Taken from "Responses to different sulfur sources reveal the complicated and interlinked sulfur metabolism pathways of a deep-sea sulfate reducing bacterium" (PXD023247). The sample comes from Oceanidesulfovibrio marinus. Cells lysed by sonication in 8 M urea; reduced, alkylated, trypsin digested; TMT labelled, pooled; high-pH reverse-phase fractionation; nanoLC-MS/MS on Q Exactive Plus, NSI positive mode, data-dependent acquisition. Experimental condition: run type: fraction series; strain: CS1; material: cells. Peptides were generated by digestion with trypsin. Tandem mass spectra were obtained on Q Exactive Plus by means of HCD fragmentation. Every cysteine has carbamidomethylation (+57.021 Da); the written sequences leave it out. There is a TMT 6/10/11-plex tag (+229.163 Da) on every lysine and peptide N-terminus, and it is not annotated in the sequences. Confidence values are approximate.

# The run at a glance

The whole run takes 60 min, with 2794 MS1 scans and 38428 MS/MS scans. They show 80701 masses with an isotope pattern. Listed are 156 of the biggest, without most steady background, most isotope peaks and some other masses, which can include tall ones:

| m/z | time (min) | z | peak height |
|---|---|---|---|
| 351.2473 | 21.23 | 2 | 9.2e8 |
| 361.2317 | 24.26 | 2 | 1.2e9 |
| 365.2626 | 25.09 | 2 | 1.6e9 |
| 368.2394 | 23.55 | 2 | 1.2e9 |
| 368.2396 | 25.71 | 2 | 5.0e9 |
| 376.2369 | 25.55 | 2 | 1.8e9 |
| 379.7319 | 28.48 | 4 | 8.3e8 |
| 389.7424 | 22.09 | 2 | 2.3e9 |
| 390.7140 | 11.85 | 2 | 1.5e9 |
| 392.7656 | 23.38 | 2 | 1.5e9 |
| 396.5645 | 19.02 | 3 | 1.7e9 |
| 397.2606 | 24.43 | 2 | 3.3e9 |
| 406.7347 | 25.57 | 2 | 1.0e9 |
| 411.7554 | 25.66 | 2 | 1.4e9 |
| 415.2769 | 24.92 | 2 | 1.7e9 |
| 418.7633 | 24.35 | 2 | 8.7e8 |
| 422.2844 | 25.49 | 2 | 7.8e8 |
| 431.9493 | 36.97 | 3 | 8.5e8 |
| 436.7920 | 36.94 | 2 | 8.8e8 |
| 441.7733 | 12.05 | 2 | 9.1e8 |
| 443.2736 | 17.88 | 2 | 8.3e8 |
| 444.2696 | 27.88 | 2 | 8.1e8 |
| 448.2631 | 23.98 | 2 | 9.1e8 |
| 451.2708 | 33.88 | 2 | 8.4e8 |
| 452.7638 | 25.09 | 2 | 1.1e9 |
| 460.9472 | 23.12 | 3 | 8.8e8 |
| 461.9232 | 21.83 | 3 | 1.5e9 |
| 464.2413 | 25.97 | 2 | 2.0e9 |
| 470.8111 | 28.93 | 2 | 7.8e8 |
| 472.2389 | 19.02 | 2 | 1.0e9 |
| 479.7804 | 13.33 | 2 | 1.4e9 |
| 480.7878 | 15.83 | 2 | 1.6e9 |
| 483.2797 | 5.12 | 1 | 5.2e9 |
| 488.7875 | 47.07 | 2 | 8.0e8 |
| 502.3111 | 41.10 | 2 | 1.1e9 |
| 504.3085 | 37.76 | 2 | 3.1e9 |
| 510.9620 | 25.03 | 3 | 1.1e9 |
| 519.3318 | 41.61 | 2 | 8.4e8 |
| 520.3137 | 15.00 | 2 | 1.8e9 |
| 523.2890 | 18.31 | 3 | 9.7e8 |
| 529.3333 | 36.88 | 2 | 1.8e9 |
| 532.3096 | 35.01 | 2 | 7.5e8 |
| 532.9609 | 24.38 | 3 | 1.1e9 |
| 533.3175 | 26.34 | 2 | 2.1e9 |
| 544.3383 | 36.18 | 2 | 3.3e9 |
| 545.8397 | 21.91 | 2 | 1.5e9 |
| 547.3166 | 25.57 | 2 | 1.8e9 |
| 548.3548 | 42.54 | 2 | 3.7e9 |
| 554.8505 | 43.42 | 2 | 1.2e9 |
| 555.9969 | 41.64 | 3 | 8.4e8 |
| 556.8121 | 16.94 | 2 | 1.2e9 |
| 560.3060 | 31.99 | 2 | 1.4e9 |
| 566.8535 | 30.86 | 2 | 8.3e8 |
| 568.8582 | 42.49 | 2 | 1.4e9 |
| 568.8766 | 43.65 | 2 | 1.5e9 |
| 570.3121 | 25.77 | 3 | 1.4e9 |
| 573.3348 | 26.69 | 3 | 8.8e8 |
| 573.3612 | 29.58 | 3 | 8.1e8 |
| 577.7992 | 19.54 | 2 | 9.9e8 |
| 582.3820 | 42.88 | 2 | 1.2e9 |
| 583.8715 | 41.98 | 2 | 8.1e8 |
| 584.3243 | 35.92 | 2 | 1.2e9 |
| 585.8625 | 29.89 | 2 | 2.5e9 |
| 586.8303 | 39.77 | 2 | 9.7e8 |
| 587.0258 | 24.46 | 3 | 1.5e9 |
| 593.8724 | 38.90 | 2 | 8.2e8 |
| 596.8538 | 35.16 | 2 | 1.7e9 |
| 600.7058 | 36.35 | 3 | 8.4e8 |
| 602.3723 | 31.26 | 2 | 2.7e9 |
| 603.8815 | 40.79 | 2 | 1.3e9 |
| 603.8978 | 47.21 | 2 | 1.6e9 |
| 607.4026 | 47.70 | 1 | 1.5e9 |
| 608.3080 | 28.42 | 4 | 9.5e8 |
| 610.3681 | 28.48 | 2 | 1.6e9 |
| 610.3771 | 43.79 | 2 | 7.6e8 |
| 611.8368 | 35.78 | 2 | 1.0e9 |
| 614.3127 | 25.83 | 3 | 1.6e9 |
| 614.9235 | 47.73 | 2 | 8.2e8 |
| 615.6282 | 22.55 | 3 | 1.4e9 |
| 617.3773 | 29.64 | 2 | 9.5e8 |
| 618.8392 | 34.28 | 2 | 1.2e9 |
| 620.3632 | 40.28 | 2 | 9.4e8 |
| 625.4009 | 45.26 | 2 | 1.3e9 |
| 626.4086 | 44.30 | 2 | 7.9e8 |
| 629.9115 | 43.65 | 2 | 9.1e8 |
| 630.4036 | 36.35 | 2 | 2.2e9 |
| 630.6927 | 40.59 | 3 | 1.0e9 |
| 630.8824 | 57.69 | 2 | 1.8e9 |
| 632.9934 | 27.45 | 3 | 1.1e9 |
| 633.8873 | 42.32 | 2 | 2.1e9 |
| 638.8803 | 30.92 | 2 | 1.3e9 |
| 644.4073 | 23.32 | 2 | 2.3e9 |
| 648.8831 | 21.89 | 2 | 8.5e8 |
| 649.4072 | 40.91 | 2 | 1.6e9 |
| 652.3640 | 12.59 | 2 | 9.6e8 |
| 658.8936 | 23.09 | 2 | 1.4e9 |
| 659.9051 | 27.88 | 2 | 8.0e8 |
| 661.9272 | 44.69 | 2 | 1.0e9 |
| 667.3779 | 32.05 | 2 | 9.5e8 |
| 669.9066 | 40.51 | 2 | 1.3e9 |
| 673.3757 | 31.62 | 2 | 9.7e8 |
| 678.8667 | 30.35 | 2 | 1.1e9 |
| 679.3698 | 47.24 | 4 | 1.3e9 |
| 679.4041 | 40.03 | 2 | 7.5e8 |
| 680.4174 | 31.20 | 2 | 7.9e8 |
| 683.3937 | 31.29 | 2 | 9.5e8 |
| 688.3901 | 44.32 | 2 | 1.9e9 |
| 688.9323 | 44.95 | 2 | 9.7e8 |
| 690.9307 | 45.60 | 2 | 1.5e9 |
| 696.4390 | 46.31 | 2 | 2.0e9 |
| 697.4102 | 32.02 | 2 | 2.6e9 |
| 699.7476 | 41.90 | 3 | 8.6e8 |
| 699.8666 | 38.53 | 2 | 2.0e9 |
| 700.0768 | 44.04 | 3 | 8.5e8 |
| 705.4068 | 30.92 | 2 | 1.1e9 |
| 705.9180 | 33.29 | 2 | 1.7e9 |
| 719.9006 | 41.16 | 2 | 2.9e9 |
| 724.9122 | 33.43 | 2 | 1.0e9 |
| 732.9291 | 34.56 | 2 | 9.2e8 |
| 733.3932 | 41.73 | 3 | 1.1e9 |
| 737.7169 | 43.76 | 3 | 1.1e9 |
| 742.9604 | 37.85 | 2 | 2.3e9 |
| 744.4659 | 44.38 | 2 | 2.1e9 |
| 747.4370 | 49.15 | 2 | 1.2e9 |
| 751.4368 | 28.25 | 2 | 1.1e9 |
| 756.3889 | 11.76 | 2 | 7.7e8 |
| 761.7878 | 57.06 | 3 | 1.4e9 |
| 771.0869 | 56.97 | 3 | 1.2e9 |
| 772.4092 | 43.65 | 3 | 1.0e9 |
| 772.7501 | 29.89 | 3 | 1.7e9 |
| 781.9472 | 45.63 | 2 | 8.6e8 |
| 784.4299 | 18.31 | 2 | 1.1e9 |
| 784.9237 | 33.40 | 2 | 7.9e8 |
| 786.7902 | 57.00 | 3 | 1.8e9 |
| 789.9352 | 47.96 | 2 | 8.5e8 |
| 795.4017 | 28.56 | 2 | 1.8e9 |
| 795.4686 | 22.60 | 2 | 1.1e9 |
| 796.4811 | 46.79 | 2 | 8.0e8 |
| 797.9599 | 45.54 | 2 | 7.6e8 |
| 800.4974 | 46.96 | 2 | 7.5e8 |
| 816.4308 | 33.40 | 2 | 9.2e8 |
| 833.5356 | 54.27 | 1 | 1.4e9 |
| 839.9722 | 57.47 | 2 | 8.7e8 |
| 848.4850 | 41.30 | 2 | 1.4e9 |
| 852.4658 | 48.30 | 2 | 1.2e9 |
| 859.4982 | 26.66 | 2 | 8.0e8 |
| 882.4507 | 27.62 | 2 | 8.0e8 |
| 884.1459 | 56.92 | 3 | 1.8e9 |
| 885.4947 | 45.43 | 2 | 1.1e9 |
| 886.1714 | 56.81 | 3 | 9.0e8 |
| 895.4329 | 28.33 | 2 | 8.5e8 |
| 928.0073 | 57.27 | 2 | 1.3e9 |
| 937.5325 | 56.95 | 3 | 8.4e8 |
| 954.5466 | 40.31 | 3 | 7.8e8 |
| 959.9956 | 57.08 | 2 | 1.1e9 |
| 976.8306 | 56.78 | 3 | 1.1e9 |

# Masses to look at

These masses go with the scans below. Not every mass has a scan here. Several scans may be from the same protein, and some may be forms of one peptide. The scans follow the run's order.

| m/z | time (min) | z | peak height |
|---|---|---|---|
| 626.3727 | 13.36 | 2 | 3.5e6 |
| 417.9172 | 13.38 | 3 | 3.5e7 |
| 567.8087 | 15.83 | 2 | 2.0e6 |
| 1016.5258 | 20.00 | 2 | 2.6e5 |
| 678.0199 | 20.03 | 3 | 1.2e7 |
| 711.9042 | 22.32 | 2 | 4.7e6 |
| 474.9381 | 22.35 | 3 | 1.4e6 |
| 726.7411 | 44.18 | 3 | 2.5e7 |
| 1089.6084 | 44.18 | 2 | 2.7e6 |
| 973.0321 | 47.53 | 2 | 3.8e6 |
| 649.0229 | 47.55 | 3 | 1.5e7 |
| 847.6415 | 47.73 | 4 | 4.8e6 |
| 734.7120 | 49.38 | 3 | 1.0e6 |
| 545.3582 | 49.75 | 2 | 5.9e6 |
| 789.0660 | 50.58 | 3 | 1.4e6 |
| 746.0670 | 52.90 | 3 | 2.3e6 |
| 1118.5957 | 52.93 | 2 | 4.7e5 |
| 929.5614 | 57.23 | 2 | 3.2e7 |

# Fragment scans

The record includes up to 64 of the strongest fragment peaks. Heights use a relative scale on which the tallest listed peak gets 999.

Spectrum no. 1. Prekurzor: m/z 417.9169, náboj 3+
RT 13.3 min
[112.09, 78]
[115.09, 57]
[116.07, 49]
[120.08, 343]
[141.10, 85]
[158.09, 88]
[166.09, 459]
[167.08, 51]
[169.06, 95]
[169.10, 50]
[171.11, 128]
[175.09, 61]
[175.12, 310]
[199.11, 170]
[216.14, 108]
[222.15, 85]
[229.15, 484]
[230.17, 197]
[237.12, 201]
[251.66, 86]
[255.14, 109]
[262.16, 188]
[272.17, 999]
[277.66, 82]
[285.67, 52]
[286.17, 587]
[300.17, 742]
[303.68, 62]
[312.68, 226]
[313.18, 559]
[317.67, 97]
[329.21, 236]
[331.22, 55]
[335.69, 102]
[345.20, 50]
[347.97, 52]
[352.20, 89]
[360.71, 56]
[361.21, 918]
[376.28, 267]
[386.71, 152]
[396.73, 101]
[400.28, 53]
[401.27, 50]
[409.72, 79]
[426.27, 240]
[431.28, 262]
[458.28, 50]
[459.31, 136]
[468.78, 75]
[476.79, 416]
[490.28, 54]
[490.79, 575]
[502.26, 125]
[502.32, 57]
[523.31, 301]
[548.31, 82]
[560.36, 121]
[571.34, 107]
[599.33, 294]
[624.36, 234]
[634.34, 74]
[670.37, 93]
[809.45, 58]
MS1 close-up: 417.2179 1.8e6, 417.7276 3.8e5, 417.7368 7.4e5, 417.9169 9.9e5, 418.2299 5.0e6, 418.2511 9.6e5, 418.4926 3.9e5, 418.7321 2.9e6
Rank 1: GRPPLTEPR - very high
Source protein: SH3 domain-containing protein (DQK91_12075, A0A6P1ZGY9)
Marked peaks:
112.09	imm R-NH3
158.09	y1-NH3
175.12	y1
222.15	b2++
230.17	whole tag
255.14	y2-NH3
262.16	b3-NH3++
272.17	y2
426.27	b6++
490.79	b7++
502.26	y4
809.45	y7

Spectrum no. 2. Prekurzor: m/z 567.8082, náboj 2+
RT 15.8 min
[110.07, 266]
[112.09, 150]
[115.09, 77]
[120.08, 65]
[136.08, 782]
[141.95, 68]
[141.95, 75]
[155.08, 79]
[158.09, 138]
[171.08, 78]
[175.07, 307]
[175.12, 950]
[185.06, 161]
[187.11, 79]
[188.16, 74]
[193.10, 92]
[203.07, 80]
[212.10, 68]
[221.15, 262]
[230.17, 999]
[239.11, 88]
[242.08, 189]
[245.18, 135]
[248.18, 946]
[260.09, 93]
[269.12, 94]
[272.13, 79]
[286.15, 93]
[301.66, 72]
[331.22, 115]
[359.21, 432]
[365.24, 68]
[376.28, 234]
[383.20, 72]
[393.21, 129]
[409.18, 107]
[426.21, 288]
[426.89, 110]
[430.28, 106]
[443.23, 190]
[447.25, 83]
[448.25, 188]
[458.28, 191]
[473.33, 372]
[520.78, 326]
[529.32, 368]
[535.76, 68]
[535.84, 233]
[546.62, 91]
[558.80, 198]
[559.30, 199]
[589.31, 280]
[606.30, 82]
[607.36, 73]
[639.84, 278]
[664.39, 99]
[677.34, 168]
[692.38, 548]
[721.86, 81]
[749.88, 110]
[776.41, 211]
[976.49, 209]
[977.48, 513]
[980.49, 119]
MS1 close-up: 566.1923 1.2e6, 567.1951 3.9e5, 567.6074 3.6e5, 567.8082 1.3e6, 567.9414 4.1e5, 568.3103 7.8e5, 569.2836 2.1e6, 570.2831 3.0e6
Rank 1: EVAYPGNR - very high
Source protein: Uncharacterized protein (DQK91_00635, A0A6P1ZPJ1)
Marked peaks:
112.09	imm R-NH3
136.08	imm Y
158.09	y1-NH3
175.12	y1
230.17	whole tag
269.12	internal-PGN
272.13	y2-NH3
331.22	a1
359.21	b1
426.21	y4-NH3
430.28	a2
443.23	y4
458.28	b2
529.32	b3
558.80	parent-H2O++
559.30	parent-NH3++
606.30	y5
664.39	a4
677.34	y6
692.38	b4
776.41	y7

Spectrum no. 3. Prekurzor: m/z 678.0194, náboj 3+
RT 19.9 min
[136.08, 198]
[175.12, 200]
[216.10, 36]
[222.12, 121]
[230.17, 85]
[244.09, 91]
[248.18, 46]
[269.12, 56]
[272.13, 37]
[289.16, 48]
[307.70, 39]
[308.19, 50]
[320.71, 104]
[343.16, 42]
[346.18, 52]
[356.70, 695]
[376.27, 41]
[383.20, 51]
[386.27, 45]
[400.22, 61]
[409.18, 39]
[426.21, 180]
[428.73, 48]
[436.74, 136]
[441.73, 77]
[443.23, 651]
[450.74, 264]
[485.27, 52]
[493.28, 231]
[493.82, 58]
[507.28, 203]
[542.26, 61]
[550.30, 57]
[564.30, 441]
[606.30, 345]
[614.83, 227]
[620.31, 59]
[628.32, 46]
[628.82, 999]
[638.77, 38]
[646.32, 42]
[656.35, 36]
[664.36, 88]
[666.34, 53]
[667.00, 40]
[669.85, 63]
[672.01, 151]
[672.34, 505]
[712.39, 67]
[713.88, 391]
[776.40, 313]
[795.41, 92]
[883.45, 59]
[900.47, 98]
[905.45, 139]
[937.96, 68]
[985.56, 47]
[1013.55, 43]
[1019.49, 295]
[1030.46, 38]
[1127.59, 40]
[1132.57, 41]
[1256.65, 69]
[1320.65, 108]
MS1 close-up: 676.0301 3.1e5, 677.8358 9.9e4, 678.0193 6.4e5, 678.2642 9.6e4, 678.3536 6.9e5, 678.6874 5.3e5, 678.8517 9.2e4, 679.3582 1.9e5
Compared with scan 2, this peptide measures about 897.43 Da heavier. The peaks in common include that scan's y1, y4, y5 and y7. Moved by the same mass: scan 2's b1 to 1256.65 (b9 here).
Rank 1: RPNDSTINEVAYPGNR - very high
Source protein: Uncharacterized protein (DQK91_00635, A0A6P1ZPJ1)
Marked peaks:
136.08	imm Y
175.12	y1
216.10	internal-NE-CO
222.12	y4++
230.17	whole tag
244.09	internal-NE
269.12	internal-PGN
272.13	y2-NH3
289.16	y2
343.16	internal-NEV
346.18	y3
356.70	b4++
386.27	b1
400.22	b5++
426.21	y4-NH3
441.73	b6-H2O++
443.23	y4
450.74	b6++
507.28	b7++
564.30	b8++
606.30	y5
620.31	b9-NH3++
628.82	b9++
669.85	b10-NH3++
672.01	parent-H2O+++
672.34	parent-NH3+++
712.39	b4
713.88	b11++
776.40	y7
795.41	b12++
883.45	b6-NH3
900.47	b6
905.45	y8
985.56	a7
1013.55	b7
1019.49	y9
1127.59	b8
1132.57	y10
1256.65	b9
1320.65	y12

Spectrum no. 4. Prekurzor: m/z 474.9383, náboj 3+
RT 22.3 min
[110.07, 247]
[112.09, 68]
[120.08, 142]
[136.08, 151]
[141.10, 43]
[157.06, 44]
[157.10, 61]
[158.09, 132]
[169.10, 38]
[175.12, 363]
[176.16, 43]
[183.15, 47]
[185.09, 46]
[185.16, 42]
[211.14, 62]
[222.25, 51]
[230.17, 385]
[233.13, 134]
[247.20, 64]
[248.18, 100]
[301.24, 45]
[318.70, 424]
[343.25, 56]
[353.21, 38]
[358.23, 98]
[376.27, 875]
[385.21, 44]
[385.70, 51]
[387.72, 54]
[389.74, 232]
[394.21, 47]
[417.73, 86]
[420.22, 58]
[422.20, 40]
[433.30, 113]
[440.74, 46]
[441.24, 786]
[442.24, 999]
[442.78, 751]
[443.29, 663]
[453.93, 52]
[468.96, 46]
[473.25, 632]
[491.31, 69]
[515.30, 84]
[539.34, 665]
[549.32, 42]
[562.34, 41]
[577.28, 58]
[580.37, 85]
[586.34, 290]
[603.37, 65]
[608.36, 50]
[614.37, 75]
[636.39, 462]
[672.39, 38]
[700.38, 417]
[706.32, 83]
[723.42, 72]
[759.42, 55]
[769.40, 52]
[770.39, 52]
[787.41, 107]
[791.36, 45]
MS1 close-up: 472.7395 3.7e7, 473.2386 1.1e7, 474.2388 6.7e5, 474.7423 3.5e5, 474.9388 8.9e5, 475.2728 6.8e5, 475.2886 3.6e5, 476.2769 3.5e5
Rank 1: QDLNSPYK - very high
Source protein: Uncharacterized protein (DQK91_00635, A0A6P1ZPJ1)
Marked peaks:
136.08	imm Y
230.17	whole tag
318.70	y3++
353.21	y4-H2O++
358.23	b1
376.27	y1
473.25	b2
539.34	y2
586.34	b3
636.39	y3
672.39	a4
700.38	b4
723.42	y4
759.42	a5
769.40	b5-H2O
770.39	b5-NH3
787.41	b5

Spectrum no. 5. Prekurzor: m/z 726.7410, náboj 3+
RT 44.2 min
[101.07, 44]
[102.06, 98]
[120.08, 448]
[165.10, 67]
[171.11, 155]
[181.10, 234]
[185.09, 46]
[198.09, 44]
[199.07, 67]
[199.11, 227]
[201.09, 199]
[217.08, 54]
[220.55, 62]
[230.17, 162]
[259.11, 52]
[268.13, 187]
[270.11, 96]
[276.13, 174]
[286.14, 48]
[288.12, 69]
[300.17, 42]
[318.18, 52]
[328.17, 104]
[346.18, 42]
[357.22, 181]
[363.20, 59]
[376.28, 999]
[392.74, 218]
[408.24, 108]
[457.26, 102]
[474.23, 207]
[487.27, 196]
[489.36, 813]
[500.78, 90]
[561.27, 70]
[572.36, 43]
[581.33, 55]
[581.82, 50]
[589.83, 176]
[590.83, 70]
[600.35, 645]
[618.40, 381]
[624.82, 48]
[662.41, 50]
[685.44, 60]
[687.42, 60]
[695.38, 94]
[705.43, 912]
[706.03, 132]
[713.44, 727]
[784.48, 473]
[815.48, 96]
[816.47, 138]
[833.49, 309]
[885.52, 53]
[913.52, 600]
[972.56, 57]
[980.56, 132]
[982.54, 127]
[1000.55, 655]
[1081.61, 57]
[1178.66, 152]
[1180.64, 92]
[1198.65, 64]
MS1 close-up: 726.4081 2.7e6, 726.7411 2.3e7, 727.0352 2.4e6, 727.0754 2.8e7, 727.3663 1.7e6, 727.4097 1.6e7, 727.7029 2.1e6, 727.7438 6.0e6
Rank 1: GAELIAESPTFQSEIK - very high
Source protein: Phage portal protein (E8L03_00360, A0ABX6NCI9)
Marked peaks:
101.07	imm Q
102.06	imm E
120.08	imm F
171.11	internal-PT-CO
181.10	internal-PT-H2O
185.09	internal-SP
199.07	internal-ES-H2O
199.11	internal-PT
201.09	internal-AE
217.08	internal-ES
230.17	whole tag
268.13	internal-SPT-H2O
270.11	internal-AES-H2O
276.13	internal-FQ
286.14	internal-SPT
288.12	internal-AES
328.17	internal-PTF-H2O
346.18	internal-PTF
376.28	y1
408.24	y5-H2O++
474.23	internal-PTFQ
487.27	b3
489.36	y2
561.27	internal-PTFQS
572.36	a4
589.83	y8++
600.35	b4
618.40	y3
685.44	a5
687.42	y4-H2O
705.43	y4
713.44	b5
784.48	b6
815.48	y5-H2O
816.47	y5-NH3
833.49	y5
885.52	a7
913.52	b7
972.56	a8
980.56	y6
982.54	b8-H2O
1000.55	b8
1081.61	y7
1178.66	y8
1180.64	b10-H2O
1198.65	b10

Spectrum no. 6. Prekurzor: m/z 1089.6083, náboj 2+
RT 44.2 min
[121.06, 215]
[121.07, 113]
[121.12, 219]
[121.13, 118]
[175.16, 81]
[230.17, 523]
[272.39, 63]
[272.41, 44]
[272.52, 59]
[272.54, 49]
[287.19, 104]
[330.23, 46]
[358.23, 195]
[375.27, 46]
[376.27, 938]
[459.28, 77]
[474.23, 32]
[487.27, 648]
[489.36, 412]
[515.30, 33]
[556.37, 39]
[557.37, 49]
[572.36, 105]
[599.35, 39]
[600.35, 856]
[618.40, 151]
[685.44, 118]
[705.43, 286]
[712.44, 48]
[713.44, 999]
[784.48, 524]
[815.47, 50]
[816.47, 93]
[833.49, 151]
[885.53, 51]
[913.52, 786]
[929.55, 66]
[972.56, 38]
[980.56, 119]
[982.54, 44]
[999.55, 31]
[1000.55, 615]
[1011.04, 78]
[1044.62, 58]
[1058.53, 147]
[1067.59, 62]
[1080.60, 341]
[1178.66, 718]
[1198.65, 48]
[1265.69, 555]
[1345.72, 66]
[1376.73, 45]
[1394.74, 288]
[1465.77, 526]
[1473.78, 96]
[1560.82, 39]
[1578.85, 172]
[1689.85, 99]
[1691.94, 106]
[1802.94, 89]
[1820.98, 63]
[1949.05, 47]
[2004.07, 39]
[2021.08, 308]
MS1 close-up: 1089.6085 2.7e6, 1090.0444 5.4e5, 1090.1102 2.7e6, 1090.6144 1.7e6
Same neutral mass as scan 5, at another charge and at about the same time. Shared peaks include that scan's b10, y1, y2, y3, y4, y5, y6 and y8.
Rank 1: GAELIAESPTFQSEIK - very high
Source protein: Phage portal protein (E8L03_00360, A0ABX6NCI9)
Marked peaks:
230.17	whole tag
287.19	b1
330.23	a2
358.23	b2
376.27	y1
459.28	a3
474.23	internal-PTFQ
487.27	b3
489.36	y2
572.36	a4
600.35	b4
618.40	y3
685.44	a5
705.43	y4
713.44	b5
784.48	b6
815.47	y5-H2O
816.47	y5-NH3
833.49	y5
885.53	a7
913.52	b7
972.56	a8
980.56	y6
982.54	b8-H2O
1000.55	b8
1080.60	parent-H2O++
1178.66	y8
1198.65	b10
1265.69	y9
1345.72	b11
1376.73	y10-H2O
1394.74	y10
1465.77	y11
1473.78	b12
1560.82	b13
1578.85	y12
1689.85	b14
1691.94	y13
1802.94	b15
1820.98	y14

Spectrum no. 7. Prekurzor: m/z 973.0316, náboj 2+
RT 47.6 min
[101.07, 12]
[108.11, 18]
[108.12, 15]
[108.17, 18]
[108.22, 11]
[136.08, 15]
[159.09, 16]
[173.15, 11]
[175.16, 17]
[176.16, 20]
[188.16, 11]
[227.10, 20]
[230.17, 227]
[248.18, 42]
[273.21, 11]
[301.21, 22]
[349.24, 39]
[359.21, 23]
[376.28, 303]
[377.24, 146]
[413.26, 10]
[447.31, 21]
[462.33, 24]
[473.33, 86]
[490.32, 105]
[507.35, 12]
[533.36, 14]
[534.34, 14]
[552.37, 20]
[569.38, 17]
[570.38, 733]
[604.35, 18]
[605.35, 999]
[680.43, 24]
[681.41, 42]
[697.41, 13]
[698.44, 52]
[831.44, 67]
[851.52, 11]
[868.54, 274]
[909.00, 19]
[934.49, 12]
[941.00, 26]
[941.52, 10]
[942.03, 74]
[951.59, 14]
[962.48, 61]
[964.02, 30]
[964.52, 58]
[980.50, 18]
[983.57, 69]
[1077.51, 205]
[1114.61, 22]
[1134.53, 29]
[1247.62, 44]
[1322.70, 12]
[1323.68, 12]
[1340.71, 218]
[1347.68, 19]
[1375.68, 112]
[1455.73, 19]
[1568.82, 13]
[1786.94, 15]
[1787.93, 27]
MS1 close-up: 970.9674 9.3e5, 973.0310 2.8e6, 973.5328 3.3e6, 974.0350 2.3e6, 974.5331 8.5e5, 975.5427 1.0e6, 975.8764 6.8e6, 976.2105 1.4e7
Rank 1: FLDPEMN(deam)GIQPPK - very high
Source protein: Uncharacterized protein (DQK91_00635, A0A6P1ZPJ1)
Marked peaks:
101.07	imm Q
227.10	internal-PE
230.17	whole tag
349.24	a1
376.28	y1
377.24	b1
462.33	a2
473.33	y2
490.32	b2
552.37	y3-H2O
570.38	y3
605.35	b3
680.43	y4-H2O
681.41	y4-NH3
698.44	y4
831.44	b5
851.52	y6-NH3
868.54	y6
934.49	a6
962.48	b6
964.02	parent-H2O++
964.52	parent-NH3++
983.57	y7
1077.51	b7
1114.61	y8
1134.53	b8
1247.62	b9
1322.70	y10-H2O
1323.68	y10-NH3
1340.71	y10
1347.68	a10
1375.68	b10
1455.73	y11
1568.82	y12

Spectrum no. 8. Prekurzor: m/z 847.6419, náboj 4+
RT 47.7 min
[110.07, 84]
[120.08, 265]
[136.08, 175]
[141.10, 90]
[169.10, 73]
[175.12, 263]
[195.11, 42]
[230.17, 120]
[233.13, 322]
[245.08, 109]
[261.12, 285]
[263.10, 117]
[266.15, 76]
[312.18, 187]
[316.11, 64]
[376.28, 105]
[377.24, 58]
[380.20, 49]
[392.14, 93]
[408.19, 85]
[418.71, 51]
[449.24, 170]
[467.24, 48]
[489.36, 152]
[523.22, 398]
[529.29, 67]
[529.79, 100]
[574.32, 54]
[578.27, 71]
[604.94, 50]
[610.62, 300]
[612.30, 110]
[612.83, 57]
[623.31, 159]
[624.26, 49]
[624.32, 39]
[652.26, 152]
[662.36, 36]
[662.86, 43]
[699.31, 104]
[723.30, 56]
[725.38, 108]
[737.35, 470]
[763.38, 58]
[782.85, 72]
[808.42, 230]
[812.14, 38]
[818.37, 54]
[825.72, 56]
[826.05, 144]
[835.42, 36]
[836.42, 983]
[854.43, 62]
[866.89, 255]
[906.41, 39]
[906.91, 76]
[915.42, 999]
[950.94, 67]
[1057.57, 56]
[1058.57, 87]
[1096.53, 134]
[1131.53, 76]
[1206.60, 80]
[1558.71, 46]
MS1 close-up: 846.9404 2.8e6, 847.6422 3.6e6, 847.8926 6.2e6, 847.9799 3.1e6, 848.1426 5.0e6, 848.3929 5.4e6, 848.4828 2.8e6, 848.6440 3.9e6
Rank 1: FMDNVPYFDEAPPAGGGFDNYELYHHR - very high
Source protein: Uncharacterized protein (DQK91_00635, A0A6P1ZPJ1)
Marked peaks:
110.07	imm H
120.08	imm F
136.08	imm Y
141.10	internal-AP-CO
169.10	internal-AP
175.12	y1
195.11	internal-PP
230.17	whole tag
233.13	internal-PY-CO
245.08	internal-DE
261.12	internal-PY
263.10	internal-FD
266.15	internal-APP
312.18	y2
316.11	internal-DEA
377.24	b1
380.20	internal-PPAGG
392.14	internal-FDE
408.19	internal-PYF
418.71	y6-H2O++
449.24	y3
523.22	internal-PYFD
578.27	y15+++
610.62	y16+++
612.30	y4
623.31	b3
652.26	internal-PYFDE
723.30	internal-PYFDEA
725.38	y5
737.35	b4
782.85	y13++
808.42	a5
818.37	y14++
836.42	b5
854.43	y6
866.89	y15++
906.41	y16-H2O++
906.91	y16-NH3++
915.42	y16++
950.94	y17++
1096.53	b7
1131.53	y8
1558.71	b11

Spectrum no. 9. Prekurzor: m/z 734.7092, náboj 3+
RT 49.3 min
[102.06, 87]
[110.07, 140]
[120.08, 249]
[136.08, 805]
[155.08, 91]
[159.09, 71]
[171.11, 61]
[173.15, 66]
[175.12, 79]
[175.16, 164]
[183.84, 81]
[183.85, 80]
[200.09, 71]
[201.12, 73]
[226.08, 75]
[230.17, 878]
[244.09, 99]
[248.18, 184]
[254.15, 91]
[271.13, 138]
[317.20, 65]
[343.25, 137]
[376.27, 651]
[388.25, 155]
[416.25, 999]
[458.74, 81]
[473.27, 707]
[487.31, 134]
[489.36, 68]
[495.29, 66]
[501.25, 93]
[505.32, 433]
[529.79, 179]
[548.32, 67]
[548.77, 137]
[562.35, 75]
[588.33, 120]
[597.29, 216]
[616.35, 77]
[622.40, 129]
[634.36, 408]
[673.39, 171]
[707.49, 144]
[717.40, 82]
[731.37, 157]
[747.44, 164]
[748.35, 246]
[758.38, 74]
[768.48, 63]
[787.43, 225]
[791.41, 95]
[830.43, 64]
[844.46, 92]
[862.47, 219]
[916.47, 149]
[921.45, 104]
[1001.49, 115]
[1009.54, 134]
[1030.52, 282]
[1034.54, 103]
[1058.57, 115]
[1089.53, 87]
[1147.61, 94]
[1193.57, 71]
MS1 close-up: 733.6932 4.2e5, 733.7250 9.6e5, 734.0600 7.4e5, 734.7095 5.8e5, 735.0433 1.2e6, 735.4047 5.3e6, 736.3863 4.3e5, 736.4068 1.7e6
Rank 1: ISGWNENYFDLEEK - very high
Source protein: Uncharacterized protein (DQK91_00635, A0A6P1ZPJ1)
Marked peaks:
102.06	imm E
120.08	imm F
136.08	imm Y
159.09	imm W
230.17	whole tag
343.25	b1
376.27	y1
487.31	b3
505.32	y2
616.35	y3-H2O
634.36	y3
673.39	b4
747.44	y4
787.43	b5
844.46	y5-H2O
862.47	y5
916.47	b6
1009.54	y6
1030.52	b7
1193.57	b8

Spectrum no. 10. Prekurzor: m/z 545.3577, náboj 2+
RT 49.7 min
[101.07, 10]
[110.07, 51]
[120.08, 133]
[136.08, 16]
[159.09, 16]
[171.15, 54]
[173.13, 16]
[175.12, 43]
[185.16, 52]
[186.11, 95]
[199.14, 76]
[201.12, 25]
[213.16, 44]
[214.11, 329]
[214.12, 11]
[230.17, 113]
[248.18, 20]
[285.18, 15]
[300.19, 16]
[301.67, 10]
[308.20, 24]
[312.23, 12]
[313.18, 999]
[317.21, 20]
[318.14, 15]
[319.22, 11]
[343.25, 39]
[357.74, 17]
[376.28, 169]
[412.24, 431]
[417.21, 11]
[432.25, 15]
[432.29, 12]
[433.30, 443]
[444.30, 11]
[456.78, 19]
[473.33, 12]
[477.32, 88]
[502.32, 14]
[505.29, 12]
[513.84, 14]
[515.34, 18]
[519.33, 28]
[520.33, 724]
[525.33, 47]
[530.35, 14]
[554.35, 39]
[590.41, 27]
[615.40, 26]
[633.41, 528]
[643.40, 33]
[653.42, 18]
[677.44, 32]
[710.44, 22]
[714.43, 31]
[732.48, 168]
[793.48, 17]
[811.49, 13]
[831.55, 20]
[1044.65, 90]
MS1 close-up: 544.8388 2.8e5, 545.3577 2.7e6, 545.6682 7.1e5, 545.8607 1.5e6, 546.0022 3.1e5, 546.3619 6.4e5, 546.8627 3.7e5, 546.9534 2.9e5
Rank 1: none found

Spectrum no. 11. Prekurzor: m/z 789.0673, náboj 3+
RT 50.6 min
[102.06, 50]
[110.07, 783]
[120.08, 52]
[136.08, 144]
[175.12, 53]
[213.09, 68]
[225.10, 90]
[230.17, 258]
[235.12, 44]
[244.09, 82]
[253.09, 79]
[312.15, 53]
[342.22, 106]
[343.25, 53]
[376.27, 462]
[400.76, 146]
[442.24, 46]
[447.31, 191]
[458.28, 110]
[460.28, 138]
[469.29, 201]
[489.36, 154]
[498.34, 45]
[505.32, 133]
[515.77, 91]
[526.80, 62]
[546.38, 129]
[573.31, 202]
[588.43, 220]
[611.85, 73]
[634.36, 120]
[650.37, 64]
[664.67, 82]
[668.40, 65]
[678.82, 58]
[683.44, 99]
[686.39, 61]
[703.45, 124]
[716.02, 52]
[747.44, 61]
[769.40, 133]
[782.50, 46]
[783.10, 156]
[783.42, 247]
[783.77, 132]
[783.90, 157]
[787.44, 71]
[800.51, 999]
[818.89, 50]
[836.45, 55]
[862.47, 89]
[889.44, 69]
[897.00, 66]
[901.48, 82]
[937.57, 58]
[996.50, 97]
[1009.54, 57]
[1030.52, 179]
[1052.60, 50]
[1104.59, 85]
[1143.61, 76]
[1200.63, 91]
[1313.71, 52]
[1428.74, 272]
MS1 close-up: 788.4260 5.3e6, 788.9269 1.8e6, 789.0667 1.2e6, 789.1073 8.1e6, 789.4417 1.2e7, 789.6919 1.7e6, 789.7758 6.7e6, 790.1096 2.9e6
Against scan 9, this peptide measures about 163.07 Da heavier. Shared peaks include that scan's y1, y2, y3, y4, y5 and y6. Moved by the same mass: that scan's b3 to 650.37 (b4 here), b4 to 836.45 (b5 here).
Rank 1: YISGWNENYFDLEEK - high
Source protein: Uncharacterized protein (DQK91_00635, A0A6P1ZPJ1)
Marked peaks:
102.06	imm E
120.08	imm F
136.08	imm Y
230.17	whole tag
376.27	y1
505.32	y2
634.36	y3
650.37	b4
747.44	y4
836.45	b5
862.47	y5
1009.54	y6

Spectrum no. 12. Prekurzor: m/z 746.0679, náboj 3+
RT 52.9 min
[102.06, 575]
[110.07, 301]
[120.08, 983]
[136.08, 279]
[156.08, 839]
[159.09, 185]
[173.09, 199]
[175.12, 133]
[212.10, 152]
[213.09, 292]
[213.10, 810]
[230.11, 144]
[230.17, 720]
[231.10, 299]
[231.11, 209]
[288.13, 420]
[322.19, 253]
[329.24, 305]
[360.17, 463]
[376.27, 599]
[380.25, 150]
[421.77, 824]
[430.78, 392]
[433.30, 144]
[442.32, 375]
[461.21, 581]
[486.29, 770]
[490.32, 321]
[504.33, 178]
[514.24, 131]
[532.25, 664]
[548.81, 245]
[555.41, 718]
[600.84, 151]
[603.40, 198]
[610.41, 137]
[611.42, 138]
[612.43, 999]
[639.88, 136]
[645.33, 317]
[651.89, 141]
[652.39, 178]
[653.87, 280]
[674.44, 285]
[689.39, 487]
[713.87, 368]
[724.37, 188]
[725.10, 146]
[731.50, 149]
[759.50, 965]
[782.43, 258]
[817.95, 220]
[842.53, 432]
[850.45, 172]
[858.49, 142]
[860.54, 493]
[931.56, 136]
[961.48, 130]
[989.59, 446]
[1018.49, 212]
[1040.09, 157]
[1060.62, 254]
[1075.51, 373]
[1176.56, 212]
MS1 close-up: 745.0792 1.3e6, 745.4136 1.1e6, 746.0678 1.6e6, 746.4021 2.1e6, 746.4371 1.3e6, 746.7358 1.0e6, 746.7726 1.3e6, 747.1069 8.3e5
Rank 1: VLIGFTEATGGSTQIATFGH - very high
Source protein: Uncharacterized protein (DQK91_00635, A0A6P1ZPJ1)
Marked peaks:
102.06	imm E
110.07	imm H
120.08	imm F
156.08	y1
173.09	internal-AT
212.10	internal-TQ-H2O
213.09	internal-TE-H2O
213.10	y2
230.11	internal-TQ
230.17	whole tag
231.10	internal-TE
231.11	y4++
329.24	b1
360.17	y3
442.32	b2
461.21	y4
514.24	y5-H2O
532.25	y5
555.41	b3
612.43	b4
645.33	y6
731.50	a5
759.50	b5
842.53	b6-H2O
860.54	b6
961.48	y9
989.59	b7
1018.49	y10
1060.62	b8
1075.51	y11
1176.56	y12

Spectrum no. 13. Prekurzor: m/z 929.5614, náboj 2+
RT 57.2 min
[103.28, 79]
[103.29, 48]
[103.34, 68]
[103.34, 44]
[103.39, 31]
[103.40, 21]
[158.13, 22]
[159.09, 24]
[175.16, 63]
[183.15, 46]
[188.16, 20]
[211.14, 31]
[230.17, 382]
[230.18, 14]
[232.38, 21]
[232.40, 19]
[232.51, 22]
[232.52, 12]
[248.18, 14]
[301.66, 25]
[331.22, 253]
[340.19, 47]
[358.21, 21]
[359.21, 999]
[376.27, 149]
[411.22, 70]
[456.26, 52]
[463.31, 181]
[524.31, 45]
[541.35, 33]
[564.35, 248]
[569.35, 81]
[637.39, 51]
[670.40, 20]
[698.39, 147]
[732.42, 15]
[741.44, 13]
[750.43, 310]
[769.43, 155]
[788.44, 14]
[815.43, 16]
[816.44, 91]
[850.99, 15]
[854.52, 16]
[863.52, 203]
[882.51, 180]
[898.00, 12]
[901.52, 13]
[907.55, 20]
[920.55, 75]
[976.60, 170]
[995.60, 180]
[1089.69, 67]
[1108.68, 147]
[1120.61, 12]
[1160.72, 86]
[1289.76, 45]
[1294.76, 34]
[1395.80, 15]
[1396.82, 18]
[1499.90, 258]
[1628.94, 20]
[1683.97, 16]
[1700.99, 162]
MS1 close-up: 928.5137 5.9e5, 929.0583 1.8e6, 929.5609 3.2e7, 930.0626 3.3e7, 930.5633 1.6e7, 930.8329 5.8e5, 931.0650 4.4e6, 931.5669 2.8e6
Rank 1: EPIEAILLWTSK - very high
Source protein: Phage portal protein (E8L03_00360, A0ABX6NCI9)
Marked peaks:
159.09	imm W
183.15	internal-PI-CO
211.14	internal-PI
230.17	whole tag
331.22	a1
340.19	internal-PIE
359.21	b1
376.27	y1
411.22	internal-PIEA
456.26	b2
463.31	y2
524.31	internal-PIEAI
541.35	a3
564.35	y3
569.35	b3
637.39	internal-PIEAIL
670.40	a4
698.39	b4
732.42	y4-H2O
741.44	a5
750.43	y4
769.43	b5
854.52	a6
863.52	y5
882.51	b6
920.55	parent-H2O++
976.60	y6
995.60	b7
1089.69	y7
1108.68	b8
1160.72	y8
1289.76	y9
1294.76	b9
1395.80	b10
1396.82	b10 iso1
1499.90	y11

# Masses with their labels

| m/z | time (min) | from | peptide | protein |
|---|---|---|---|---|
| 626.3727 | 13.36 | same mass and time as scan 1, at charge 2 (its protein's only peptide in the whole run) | GRPPLTEPR | SH3 domain-containing protein (A0A6P1ZGY9) (rests on one peptide) |
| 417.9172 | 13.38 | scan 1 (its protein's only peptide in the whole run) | GRPPLTEPR | SH3 domain-containing protein (A0A6P1ZGY9) (rests on one peptide) |
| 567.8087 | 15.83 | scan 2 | EVAYPGNR | Uncharacterized protein (A0A6P1ZPJ1) |
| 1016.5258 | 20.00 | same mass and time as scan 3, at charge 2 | RPNDSTINEVAYPGNR | Uncharacterized protein (A0A6P1ZPJ1) |
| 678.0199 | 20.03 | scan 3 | RPNDSTINEVAYPGNR | Uncharacterized protein (A0A6P1ZPJ1) |
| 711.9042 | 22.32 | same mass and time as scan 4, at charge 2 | QDLNSPYK | Uncharacterized protein (A0A6P1ZPJ1) |
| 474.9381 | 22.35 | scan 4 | QDLNSPYK | Uncharacterized protein (A0A6P1ZPJ1) |
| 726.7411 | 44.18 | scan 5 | GAELIAESPTFQSEIK | Phage portal protein (A0ABX6NCI9) |
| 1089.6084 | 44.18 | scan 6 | GAELIAESPTFQSEIK | Phage portal protein (A0ABX6NCI9) |
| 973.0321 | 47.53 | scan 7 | FLDPEMN(deam)GIQPPK | Uncharacterized protein (A0A6P1ZPJ1) |
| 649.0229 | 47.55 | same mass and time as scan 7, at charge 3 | FLDPEMN(deam)GIQPPK | Uncharacterized protein (A0A6P1ZPJ1) |
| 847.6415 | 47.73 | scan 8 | FMDNVPYFDEAPPAGGGFDNYELYHHR | Uncharacterized protein (A0A6P1ZPJ1) |
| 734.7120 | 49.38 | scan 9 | ISGWNENYFDLEEK | Uncharacterized protein (A0A6P1ZPJ1) |
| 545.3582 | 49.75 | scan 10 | unknown | - |
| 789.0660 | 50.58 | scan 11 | YISGWNENYFDLEEK | Uncharacterized protein (A0A6P1ZPJ1) |
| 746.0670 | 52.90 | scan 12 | VLIGFTEATGGSTQIATFGH | Uncharacterized protein (A0A6P1ZPJ1) |
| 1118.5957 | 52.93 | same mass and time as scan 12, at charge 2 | VLIGFTEATGGSTQIATFGH | Uncharacterized protein (A0A6P1ZPJ1) |
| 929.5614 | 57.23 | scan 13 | EPIEAILLWTSK | Phage portal protein (A0ABX6NCI9) |

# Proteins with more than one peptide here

- Scans 2, 3, 4, 7, 8, 9, 11 and 12: 8 peptides of Uncharacterized protein (DQK91_00635, A0A6P1ZPJ1). These scans cover residues 73-87, 288-300, 541-548, 626-652, 735-754 and 761-776 of its 776 residues.
- Scans 5, 6 and 13: 2 peptides of Phage portal protein (E8L03_00360, A0ABX6NCI9). These scans cover residues 315-326 and 420-435 of its 462 residues.